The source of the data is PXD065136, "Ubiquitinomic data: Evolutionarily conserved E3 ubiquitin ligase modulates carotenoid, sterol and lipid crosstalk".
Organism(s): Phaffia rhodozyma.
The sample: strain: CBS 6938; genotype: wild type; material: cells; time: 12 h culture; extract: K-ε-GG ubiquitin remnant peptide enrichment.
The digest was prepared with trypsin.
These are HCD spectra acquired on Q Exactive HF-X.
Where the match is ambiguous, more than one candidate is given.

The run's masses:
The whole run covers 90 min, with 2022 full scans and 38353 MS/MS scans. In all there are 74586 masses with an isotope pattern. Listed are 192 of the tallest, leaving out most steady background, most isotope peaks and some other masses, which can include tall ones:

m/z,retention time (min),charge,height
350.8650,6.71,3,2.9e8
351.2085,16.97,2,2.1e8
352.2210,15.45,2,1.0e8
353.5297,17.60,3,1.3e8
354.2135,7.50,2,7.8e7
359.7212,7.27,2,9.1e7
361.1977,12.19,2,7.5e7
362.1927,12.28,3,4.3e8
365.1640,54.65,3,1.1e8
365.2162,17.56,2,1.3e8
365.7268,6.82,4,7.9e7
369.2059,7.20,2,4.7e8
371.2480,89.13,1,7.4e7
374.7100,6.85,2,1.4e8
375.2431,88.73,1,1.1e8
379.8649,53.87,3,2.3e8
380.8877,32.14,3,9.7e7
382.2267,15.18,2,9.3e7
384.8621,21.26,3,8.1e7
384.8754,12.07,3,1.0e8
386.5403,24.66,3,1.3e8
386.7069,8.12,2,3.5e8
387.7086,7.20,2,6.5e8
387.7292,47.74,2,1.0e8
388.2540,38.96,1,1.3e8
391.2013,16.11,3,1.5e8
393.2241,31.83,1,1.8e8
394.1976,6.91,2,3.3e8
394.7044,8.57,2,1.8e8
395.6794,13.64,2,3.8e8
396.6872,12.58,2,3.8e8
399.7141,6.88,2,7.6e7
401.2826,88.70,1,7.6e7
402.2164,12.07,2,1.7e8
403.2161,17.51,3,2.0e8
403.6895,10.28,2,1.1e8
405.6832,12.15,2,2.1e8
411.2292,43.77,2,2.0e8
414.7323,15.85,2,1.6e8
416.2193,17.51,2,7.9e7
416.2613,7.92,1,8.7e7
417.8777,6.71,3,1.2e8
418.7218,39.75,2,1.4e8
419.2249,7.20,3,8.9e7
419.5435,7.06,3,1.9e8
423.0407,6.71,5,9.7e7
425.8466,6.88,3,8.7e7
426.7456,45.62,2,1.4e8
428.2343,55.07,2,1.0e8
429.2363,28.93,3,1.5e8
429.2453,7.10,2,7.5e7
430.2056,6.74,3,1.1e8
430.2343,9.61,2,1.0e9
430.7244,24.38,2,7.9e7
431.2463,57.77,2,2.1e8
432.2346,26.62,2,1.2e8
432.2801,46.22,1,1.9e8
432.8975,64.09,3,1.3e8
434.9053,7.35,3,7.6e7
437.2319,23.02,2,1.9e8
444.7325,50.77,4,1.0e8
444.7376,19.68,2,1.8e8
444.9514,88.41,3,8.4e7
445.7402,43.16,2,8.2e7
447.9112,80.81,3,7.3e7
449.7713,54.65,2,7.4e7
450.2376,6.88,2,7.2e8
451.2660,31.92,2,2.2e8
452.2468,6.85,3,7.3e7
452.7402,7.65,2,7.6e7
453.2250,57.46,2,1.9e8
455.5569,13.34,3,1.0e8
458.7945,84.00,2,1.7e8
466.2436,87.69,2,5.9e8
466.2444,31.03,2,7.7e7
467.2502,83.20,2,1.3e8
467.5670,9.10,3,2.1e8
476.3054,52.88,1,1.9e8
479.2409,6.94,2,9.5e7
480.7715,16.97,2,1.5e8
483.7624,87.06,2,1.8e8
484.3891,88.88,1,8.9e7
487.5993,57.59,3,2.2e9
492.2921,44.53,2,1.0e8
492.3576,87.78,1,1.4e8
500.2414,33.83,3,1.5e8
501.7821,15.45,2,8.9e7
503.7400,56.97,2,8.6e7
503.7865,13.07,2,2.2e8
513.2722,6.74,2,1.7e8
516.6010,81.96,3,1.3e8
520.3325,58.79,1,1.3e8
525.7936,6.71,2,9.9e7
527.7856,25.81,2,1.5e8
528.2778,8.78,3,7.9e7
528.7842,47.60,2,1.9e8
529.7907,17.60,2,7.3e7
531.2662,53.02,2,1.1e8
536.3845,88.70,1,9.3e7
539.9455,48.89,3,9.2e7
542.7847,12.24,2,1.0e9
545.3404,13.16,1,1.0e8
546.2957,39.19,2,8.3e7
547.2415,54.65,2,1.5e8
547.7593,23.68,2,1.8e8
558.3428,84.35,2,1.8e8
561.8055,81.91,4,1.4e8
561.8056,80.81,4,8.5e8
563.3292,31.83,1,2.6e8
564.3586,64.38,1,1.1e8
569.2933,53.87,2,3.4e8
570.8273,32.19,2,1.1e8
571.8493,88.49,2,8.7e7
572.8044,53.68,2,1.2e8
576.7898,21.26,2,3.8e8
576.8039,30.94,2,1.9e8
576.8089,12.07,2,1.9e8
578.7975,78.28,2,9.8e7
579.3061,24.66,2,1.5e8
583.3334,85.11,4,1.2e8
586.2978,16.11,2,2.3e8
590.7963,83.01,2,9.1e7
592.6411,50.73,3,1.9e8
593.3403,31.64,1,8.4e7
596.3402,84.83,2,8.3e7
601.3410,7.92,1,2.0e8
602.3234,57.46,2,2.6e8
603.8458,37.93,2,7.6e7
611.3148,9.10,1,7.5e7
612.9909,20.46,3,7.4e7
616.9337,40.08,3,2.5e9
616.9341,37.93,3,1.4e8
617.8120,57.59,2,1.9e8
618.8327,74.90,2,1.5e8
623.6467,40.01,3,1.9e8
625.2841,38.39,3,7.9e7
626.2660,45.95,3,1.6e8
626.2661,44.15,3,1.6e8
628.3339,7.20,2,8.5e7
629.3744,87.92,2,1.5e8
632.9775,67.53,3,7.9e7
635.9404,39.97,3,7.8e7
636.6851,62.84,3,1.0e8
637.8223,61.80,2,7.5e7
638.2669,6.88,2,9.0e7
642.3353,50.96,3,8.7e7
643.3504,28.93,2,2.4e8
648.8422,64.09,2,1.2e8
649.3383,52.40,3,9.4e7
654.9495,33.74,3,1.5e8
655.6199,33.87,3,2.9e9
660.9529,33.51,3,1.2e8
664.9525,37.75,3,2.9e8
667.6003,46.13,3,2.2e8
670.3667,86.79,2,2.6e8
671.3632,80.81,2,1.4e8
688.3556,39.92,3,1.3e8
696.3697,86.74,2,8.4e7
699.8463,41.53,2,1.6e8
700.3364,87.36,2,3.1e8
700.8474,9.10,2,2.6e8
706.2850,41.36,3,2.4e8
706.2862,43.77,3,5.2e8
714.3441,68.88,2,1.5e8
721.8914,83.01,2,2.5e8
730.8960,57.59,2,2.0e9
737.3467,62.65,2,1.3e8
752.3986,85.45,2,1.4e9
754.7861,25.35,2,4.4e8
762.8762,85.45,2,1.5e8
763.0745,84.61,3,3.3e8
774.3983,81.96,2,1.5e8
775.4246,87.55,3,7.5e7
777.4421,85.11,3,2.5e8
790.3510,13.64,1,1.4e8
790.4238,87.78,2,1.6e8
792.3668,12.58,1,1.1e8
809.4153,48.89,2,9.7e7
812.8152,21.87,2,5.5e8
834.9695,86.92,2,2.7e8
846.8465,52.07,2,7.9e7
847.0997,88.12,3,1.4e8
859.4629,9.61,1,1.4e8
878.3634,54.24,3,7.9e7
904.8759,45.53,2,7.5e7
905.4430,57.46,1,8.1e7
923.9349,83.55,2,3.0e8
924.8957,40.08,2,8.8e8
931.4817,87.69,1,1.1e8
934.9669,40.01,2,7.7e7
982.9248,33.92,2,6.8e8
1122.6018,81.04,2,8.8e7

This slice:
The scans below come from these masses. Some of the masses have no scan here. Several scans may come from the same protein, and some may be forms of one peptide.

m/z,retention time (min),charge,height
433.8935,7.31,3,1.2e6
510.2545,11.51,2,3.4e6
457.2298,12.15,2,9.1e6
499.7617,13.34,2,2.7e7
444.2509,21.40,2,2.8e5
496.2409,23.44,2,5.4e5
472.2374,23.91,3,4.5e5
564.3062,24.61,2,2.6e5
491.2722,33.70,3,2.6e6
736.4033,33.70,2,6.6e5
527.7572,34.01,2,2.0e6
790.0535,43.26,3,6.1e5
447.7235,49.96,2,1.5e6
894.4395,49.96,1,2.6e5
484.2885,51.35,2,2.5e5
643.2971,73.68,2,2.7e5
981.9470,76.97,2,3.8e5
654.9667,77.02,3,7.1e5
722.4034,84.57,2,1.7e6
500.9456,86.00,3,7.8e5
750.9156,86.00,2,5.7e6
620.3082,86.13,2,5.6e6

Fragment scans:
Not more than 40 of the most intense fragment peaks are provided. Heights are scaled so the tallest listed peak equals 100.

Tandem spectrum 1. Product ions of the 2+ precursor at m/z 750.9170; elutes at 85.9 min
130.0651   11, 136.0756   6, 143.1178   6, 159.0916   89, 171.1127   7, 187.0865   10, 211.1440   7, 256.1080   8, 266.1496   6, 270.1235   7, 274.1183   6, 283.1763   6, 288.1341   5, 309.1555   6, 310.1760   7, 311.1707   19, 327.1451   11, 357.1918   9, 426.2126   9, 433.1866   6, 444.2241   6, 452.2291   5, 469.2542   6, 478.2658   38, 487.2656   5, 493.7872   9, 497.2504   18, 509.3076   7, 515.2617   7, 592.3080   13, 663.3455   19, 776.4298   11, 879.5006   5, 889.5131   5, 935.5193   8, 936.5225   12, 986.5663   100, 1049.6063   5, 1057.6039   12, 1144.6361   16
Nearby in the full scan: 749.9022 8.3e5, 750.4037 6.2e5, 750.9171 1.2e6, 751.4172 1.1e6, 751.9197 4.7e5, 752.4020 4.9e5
Peaks accounted for: immonium Y 136.0756; a2 143.1178; immonium W 159.0916; b2 171.1127; PL internal 211.1440; WS-18 internal 256.1080; WS internal 274.1183; y2 310.1760; b3 357.1918; b4-18 426.2126; b4 444.2241; y4 478.2658; a5 487.2656; y9^2+ 493.7872; b5-18 497.2504; PLIAN internal 509.3076; b5 515.2617; y5 592.3080; y6 663.3455; y7 776.4298; y8 889.5131; y9 986.5663; y10 1057.6039; y11 1144.6361
Likeliest peptide: GLWSAPLIANPAYK - 0.99

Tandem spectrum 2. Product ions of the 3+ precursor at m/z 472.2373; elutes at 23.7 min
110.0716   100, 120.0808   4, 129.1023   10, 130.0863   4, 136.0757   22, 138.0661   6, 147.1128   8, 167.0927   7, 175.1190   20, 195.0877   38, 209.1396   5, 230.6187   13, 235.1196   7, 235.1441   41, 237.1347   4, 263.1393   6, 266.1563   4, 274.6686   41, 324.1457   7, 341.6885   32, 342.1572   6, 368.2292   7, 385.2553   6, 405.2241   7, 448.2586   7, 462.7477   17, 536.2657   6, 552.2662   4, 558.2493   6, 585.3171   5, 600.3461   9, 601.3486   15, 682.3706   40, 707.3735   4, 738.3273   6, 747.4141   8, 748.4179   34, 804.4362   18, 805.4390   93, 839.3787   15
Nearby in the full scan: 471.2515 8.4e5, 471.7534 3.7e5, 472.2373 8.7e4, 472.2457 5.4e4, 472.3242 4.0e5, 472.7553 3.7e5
Peaks accounted for: immonium H 110.0716; immonium F 120.0808; y1-18 129.1023; y1-17 130.0863; y1 147.1128; b4-17^2+ 230.6187; y4 552.2662; y6 738.3273; y7 839.3787
Likeliest peptide: HKNPVTGEFEEK - 0.90

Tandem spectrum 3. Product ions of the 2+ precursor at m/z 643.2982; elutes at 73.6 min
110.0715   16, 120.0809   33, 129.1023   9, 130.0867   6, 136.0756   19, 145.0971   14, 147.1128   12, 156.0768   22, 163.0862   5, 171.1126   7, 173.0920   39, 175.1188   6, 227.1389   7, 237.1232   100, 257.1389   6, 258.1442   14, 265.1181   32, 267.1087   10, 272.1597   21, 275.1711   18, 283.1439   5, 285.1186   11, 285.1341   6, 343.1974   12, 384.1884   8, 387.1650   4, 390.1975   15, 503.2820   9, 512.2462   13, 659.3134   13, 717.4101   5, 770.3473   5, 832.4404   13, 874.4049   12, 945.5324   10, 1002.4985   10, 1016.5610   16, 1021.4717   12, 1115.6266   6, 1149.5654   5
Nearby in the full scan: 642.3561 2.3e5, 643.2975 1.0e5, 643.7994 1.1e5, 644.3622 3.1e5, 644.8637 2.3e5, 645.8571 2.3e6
Peaks accounted for: immonium H 110.0715; immonium F 120.0809; immonium Y 136.0756; y1 156.0768; AV internal 171.1126; a2 237.1232; b2 265.1181; y2-18 267.1087; y2 285.1186; y3 384.1884; y5 512.2462; y6 659.3134; y7-17 770.3473; y8 874.4049; y9 1021.4717
Likeliest peptide: TYFSQFGAVEH - 0.99

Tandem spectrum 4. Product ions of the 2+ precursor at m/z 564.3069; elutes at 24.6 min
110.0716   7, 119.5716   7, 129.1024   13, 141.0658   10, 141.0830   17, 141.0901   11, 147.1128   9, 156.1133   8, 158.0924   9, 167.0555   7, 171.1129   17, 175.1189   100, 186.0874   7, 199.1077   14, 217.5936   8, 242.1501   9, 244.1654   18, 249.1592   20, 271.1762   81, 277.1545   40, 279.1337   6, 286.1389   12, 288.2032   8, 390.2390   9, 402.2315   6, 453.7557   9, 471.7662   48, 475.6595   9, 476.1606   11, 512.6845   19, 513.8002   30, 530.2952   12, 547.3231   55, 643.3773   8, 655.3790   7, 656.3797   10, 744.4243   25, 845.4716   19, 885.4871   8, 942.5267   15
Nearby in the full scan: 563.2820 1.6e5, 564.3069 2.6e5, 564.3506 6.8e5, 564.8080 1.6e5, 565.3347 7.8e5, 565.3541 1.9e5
Peaks accounted for: y1-18 129.1024; y1 147.1128; a3 158.0924; b3 186.0874; y2 244.1654; y4 402.2315; y9^2+ 471.7662; y5 530.2952; y6 643.3773; y7 744.4243; y8 845.4716; y9 942.5267
Likeliest peptide: GGAPTTIQSAPK - 0.99

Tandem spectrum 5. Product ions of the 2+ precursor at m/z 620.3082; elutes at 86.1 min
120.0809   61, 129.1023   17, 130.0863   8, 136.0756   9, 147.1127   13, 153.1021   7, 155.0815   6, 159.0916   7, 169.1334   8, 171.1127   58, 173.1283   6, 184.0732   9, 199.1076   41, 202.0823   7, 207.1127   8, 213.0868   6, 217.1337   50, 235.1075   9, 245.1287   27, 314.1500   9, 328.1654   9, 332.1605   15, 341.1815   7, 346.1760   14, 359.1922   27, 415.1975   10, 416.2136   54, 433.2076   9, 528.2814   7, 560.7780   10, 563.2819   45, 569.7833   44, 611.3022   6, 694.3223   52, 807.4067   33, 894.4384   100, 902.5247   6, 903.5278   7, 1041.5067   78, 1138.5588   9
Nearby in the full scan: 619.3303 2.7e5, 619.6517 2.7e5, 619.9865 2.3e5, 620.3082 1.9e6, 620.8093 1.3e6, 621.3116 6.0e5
Peaks accounted for: immonium F 120.0809; y1-18 129.1023; y1-17 130.0863; y1 147.1127; GP internal 155.0815; a2 171.1127; b2 199.1076; FS-28 internal 207.1127; PD internal 213.0868; PF-28 internal 217.1337; FS internal 235.1075; PF internal 245.1287; PFS-18 internal 314.1500; b3-18 328.1654; PFS internal 332.1605; y3-18 341.1815; b3 346.1760; y3 359.1922; b4-18 415.1975; y4 416.2136; b4 433.2076; b5-18 528.2814; y10-18^2+ 560.7780; y5 563.2819; y10^2+ 569.7833; precursor-18^2+ 611.3022; y6 694.3223; y7 807.4067; y8 894.4384; y9 1041.5067; y10 1138.5588
Likeliest peptide: TPFSIMFGPDK - 0.99

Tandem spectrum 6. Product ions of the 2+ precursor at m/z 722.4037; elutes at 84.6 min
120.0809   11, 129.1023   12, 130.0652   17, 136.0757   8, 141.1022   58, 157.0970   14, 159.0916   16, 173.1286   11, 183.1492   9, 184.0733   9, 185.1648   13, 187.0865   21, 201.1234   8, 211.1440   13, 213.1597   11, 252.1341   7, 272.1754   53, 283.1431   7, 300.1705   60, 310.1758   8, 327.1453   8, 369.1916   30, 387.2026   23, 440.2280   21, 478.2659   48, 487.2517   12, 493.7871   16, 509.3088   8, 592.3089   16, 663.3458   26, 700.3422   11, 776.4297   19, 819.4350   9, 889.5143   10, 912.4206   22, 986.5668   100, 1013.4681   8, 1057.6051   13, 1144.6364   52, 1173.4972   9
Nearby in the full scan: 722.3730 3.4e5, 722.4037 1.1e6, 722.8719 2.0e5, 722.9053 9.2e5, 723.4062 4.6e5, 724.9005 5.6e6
Relative to scan 1, this peptide measures about 57.03 Da lighter. The peaks in common include that scan's y5, y6, y7, y8, y9, y9^2+, y10 and y11. Shifted by that mass: scan 1's b3 to 300.1705 (b2 here), b4 to 387.2026 (b3 here).
Peaks accounted for: y1-18 129.1023; immonium Y 136.0757; immonium W 159.0916; PL-28 internal 183.1492; PL internal 211.1440; a2 272.1754; b2 300.1705; y2 310.1758; b3-18 369.1916; b3 387.2026; b4-18 440.2280; y4 478.2659; y9^2+ 493.7871; PLIAN internal 509.3088; y5 592.3089; y6 663.3458; y7 776.4297; y8 889.5143; y9 986.5668; y10 1057.6051; y11 1144.6364
Likeliest peptide: LWSAPLIANPAYK - 0.99

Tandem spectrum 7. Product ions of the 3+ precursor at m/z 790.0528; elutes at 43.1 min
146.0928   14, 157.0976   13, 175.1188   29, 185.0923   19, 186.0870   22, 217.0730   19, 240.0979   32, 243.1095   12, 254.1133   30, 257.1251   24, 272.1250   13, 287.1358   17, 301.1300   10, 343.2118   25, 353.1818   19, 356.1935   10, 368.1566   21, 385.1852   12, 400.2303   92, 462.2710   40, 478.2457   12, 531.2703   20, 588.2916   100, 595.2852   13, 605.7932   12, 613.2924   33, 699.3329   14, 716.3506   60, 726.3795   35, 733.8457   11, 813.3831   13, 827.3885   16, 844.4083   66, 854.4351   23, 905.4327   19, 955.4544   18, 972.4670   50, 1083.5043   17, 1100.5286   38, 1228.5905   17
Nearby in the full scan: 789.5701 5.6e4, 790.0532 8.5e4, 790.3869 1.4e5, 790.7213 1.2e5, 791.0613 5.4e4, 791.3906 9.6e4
Peaks accounted for: a2 157.0976; y1 175.1188; b2 185.0923; GQ internal 186.0870; GGQ internal 243.1095; b3-18 254.1133; QQ internal 257.1251; b3 272.1250; QTG internal 287.1358; y3 343.2118; b4-18 353.1818; GGQI internal 356.1935; QQQ internal 385.1852; y4 400.2303; y5 531.2703; y6 588.2916; b7-18 595.2852; b7 613.2924; y7 716.3506; b8 726.3795; y15-17^2+ 813.3831; y8-17 827.3885; y8 844.4083; b9 854.4351; y9 972.4670; y10-17 1083.5043; y10 1100.5286; y11 1228.5905
Likeliest peptide: SPSVGGQIQTGQQQQQQGMGPAR - 0.99

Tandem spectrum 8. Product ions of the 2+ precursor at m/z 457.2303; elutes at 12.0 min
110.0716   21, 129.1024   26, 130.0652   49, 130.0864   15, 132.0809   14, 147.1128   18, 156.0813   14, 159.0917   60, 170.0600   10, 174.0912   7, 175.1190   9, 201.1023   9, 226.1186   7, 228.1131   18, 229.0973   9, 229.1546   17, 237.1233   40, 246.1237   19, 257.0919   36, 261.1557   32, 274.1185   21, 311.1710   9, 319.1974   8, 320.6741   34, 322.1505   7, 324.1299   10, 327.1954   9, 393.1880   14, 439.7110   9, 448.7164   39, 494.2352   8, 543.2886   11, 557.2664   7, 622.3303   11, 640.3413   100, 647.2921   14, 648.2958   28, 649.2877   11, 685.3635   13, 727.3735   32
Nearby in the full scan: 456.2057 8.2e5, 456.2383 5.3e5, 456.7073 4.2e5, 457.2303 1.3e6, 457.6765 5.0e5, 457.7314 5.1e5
Peaks accounted for: immonium H 110.0716; y1-18 129.1024; y1-17 130.0864; y1 147.1128; immonium W 159.0917; a2 246.1237; b2 274.1185; y3 319.1974; y6^2+ 320.6741; PSH internal 322.1505; PSHA internal 393.1880; precursor-17^2+ 448.7164; PSHAT internal 494.2352; y5 543.2886; y6-18 622.3303; y6 640.3413; y7 727.3735
Likeliest peptide: WSPSHATK - 0.99

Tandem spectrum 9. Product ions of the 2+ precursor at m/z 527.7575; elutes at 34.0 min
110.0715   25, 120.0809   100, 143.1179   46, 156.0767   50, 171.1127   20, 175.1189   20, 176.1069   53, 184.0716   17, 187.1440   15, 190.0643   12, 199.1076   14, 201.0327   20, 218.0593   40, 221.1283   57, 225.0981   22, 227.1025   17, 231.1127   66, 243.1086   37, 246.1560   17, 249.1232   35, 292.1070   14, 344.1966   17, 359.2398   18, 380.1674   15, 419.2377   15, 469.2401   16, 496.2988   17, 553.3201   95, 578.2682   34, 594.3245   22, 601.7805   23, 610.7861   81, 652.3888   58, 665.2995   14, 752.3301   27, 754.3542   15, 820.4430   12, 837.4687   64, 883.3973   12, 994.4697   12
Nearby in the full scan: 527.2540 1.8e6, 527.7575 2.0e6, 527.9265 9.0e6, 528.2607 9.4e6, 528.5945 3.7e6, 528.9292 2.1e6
Peaks accounted for: a2 143.1179; b2 171.1127; y6 594.3245; y7 754.3542; y8 883.3973
Likeliest peptide: GLEC(+57.02)GGAYVK at M+1 - 0.70

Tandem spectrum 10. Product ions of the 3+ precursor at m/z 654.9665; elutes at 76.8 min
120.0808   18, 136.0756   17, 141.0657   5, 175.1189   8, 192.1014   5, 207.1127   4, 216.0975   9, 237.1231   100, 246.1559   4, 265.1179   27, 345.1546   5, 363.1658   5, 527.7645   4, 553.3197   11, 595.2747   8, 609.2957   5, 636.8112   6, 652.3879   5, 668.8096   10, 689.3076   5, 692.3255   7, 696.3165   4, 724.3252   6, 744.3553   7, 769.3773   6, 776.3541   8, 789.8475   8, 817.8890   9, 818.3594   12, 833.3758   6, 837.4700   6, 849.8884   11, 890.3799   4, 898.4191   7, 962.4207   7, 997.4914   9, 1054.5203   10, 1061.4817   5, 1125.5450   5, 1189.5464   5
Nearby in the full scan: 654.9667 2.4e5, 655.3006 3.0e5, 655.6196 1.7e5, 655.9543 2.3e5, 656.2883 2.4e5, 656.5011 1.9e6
Compared with scan 3, the neutral mass is about 677.30 Da heavier. The peaks in common include that scan's b2. Shifted by that mass: that scan's y1 to 833.3758 (y6 here), y2 to 962.4207 (y7 here), y3 to 1061.4817 (y8 here), y5 to 1189.5464 (y10 here).
Peaks accounted for: immonium F 120.0808; immonium Y 136.0756; y1 175.1189; SQ internal 216.0975; a2 237.1231; b2 265.1179; FSQ-18 internal 345.1546; FSQ internal 363.1658; y10^2+ 595.2747; y11-64^2+ 636.8112; y11^2+ 668.8096; y5 696.3165; y12-17^2+ 724.3252; y13-64^2+ 744.3553; y6-64 769.3773; y13^2+ 776.3541; y14-64^2+ 817.8890; y6 833.3758; y14^2+ 849.8884; y7-64 898.4191; y7 962.4207; y8 1061.4817; y10-64 1125.5450; y10 1189.5464
Likeliest peptide: TYFSQFGAVEHC(+57.02)TIM(+15.99)R - 0.99
Looks chimeric with: GGAGSGGGSC(+57.02)YGC(+57.02)GQVGHLAR (3+), giving y2 246.1559; y5 553.3197; y6 652.3879; y8 837.4700; y9 997.4914; y10 1054.5203

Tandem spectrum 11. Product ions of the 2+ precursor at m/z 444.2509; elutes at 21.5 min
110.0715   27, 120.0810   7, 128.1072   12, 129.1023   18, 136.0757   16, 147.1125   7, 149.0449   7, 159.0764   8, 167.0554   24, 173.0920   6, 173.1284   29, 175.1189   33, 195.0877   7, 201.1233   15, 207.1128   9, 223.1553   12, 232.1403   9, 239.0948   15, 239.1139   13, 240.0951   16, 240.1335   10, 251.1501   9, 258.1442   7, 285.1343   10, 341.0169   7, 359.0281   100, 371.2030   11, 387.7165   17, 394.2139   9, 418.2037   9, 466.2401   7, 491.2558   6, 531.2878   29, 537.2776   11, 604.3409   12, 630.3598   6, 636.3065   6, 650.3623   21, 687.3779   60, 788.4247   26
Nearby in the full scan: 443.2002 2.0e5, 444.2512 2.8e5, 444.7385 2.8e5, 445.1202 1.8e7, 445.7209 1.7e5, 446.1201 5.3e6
Peaks accounted for: a2 173.1284; y1 175.1189; b2 201.1233; b3-18 240.1335; b3 258.1442; y3 418.2037; y4 531.2878; y5 630.3598; y6 687.3779; y7 788.4247
Likeliest peptide: VTGVIQDR - 0.99

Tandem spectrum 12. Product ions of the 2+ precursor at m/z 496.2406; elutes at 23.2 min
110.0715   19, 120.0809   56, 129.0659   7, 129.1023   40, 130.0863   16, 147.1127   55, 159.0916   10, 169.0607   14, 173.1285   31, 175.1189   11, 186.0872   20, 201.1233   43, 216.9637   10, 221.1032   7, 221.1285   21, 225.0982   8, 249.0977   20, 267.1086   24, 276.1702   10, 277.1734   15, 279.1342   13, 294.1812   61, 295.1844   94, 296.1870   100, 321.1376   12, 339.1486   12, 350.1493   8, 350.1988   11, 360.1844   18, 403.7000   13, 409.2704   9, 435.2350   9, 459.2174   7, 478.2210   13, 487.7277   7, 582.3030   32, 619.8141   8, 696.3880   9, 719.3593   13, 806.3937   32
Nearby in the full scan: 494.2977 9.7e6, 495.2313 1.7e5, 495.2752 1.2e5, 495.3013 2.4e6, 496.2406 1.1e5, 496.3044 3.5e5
Peaks accounted for: immonium H 110.0715; immonium F 120.0809; b2-17 169.0607; b2 186.0872; y2 279.1342; y5^2+ 360.1844; y6^2+ 403.7000; y3 435.2350; y7-17^2+ 459.2174; precursor-17^2+ 487.7277; y4 582.3030; y5 719.3593; y6 806.3937
Likeliest peptide: GQSHFRPY - 0.99

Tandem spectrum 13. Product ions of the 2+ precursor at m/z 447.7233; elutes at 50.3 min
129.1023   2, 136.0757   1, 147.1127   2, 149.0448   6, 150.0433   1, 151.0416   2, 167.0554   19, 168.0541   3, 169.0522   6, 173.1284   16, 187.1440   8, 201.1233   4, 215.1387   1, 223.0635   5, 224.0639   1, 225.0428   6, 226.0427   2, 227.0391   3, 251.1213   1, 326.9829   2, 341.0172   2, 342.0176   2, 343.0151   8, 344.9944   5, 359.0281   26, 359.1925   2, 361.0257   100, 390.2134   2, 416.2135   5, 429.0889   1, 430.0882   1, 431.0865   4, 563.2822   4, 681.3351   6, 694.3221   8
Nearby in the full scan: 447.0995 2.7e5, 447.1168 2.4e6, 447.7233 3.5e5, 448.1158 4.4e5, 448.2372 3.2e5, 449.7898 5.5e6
Against scan 5, the neutral mass is about 345.17 Da lighter. Recurring here: that scan's y1, y3, y4, y5 and y6.
Peaks accounted for: y1-18 129.1023; y1 147.1127; a2 173.1284; b2 201.1233; y3 359.1925; y4 416.2135; y5 563.2822; y6 694.3221
Likeliest peptide: SIMFGPDK - 0.85

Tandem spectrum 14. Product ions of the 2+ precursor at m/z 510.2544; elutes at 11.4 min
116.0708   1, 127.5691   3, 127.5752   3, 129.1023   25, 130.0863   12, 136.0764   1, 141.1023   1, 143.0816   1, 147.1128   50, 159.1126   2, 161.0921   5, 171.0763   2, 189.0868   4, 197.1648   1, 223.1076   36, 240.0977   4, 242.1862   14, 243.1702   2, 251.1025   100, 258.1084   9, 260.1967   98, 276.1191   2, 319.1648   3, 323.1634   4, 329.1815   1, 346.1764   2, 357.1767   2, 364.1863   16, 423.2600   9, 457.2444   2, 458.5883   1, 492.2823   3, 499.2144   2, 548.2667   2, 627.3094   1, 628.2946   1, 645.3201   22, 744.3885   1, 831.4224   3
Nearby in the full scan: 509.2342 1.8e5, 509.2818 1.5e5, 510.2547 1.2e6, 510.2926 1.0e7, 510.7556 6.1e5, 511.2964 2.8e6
Peaks accounted for: y1-18 129.1023; y1-17 130.0863; y1 147.1128; a2 161.0921; b2-18 171.0763; b2 189.0868; b3-18 258.1084; b3 276.1191; y6^2+ 323.1634; b4-18 357.1767; y7-17^2+ 364.1863; PSANE internal 499.2144; y5 548.2667; y6-18 627.3094; y6-17 628.2946; y6 645.3201; y7 744.3885; y8 831.4224
Likeliest peptide: TSSVPSANEK - 0.99

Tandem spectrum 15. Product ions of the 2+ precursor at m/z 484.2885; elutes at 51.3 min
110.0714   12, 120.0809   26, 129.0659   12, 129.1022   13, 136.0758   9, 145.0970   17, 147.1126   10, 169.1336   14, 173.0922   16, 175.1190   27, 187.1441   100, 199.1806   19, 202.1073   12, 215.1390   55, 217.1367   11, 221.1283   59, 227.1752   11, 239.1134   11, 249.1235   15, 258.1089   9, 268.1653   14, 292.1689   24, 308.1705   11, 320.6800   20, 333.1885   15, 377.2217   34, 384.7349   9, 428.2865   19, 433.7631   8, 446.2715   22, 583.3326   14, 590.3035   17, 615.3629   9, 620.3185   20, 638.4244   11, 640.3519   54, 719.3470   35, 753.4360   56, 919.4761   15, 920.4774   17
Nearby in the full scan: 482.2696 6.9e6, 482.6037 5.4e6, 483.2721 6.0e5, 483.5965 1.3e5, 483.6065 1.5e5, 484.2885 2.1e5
Peaks accounted for: immonium H 110.0714; y1 175.1190; a2 187.1441; LL-28 internal 199.1806; b2 215.1390; LL internal 227.1752; y5^2+ 292.1689; LGH internal 308.1705; y6^2+ 320.6800; y3 333.1885; y7^2+ 377.2217; y8^2+ 433.7631; y4 446.2715; y5 583.3326; y6 640.3519; y7 753.4360
Likeliest peptide: TLLGHLTGR - 0.99

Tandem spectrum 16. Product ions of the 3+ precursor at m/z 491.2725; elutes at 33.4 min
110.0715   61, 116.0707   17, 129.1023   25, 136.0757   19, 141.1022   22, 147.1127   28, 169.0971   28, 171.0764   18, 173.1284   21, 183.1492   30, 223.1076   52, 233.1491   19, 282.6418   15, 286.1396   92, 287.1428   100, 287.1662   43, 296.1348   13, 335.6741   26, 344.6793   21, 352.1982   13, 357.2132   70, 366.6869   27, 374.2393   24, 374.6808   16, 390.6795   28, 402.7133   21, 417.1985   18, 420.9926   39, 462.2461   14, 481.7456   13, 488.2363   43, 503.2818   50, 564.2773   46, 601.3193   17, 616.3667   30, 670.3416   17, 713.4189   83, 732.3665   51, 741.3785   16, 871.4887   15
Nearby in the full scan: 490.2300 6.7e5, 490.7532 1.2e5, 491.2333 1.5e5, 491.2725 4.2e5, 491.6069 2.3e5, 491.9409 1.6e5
Peaks accounted for: immonium H 110.0715; y1-18 129.1023; y1 147.1127; b7-18^2+ 335.6741; b7^2+ 344.6793; y7^2+ 357.2132; y4 374.2393; b4 417.1985; b5 488.2363; y5 503.2818; b6 601.3193; y6 616.3667; b7-18 670.3416; y7 713.4189; b8-18 741.3785; y9 871.4887
Likeliest peptide: AAHHAISAPIEGGIK - 0.99

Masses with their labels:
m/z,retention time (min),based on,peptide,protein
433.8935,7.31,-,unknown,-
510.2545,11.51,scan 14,TSSVPSANEK,Heterogeneous nuclear ribonucleoprotein hrp1 (A0A0F7SXC5)
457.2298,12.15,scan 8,WSPSHATK,Calnexin (A0A0F7SL61)
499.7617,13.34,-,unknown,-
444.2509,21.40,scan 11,VTGVIQDR,Calnexin (A0A0F7SL61)
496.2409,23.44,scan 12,GQSHFRPY,Heterogeneous nuclear ribonucleoprotein hrp1 (A0A0F7SXC5)
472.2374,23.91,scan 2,HKNPVTGEFEEK,Calnexin (A0A0F7SL61)
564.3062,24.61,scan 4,GGAPTTIQSAPK,Calnexin (A0A0F7SL61)
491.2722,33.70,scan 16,AAHHAISAPIEGGIK,Calnexin (A0A0F7SL61)
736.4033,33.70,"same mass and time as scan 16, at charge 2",AAHHAISAPIEGGIK,Calnexin (A0A0F7SL61)
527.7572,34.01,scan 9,GLEC(+57.02)GGAYVK at M+1 (uncertain),"Calnexin (A0A0F7SL61), if the peptide is right"
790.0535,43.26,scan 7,SPSVGGQIQTGQQQQQQGMGPAR,Heterogeneous nuclear ribonucleoprotein hrp1 (A0A0F7SXC5)
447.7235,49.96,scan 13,SIMFGPDK,Calnexin (A0A0F7SL61)
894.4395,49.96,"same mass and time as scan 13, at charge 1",SIMFGPDK,Calnexin (A0A0F7SL61)
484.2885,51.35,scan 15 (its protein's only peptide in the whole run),TLLGHLTGR,Glutaredoxin and related proteins (A0A0F7SN92) (rests on one peptide)
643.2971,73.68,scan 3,TYFSQFGAVEH,Heterogeneous nuclear ribonucleoprotein hrp1 (A0A0F7SXC5)
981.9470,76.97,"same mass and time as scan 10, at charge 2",TYFSQFGAVEHC(+57.02)TIM(+15.99)R,Heterogeneous nuclear ribonucleoprotein hrp1 (A0A0F7SXC5)
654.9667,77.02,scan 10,TYFSQFGAVEHC(+57.02)TIM(+15.99)R,Heterogeneous nuclear ribonucleoprotein hrp1 (A0A0F7SXC5)
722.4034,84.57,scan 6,LWSAPLIANPAYK,Calnexin (A0A0F7SL61)
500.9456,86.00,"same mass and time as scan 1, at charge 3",GLWSAPLIANPAYK,Calnexin (A0A0F7SL61)
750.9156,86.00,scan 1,GLWSAPLIANPAYK,Calnexin (A0A0F7SL61)
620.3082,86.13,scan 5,TPFSIMFGPDK,Calnexin (A0A0F7SL61)

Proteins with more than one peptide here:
- Scans 1, 2, 4, 5, 6, 8, 11, 13 and 16: 9 peptides of Calnexin (A0A0F7SL61, Phaffia rhodozyma). These scans cover residues 48-55, 94-108, 152-162, 175-186, 346-359, 453-460 and 513-524 of its 567 residues. Scan 9 may belong here too.
- Scans 3, 7, 10, 12 and 14: 5 peptides of Heterogeneous nuclear ribonucleoprotein hrp1 (A0A0F7SXC5, Phaffia rhodozyma). These scans cover residues 51-60, 157-172, 549-571 and 576-583 of its 583 residues.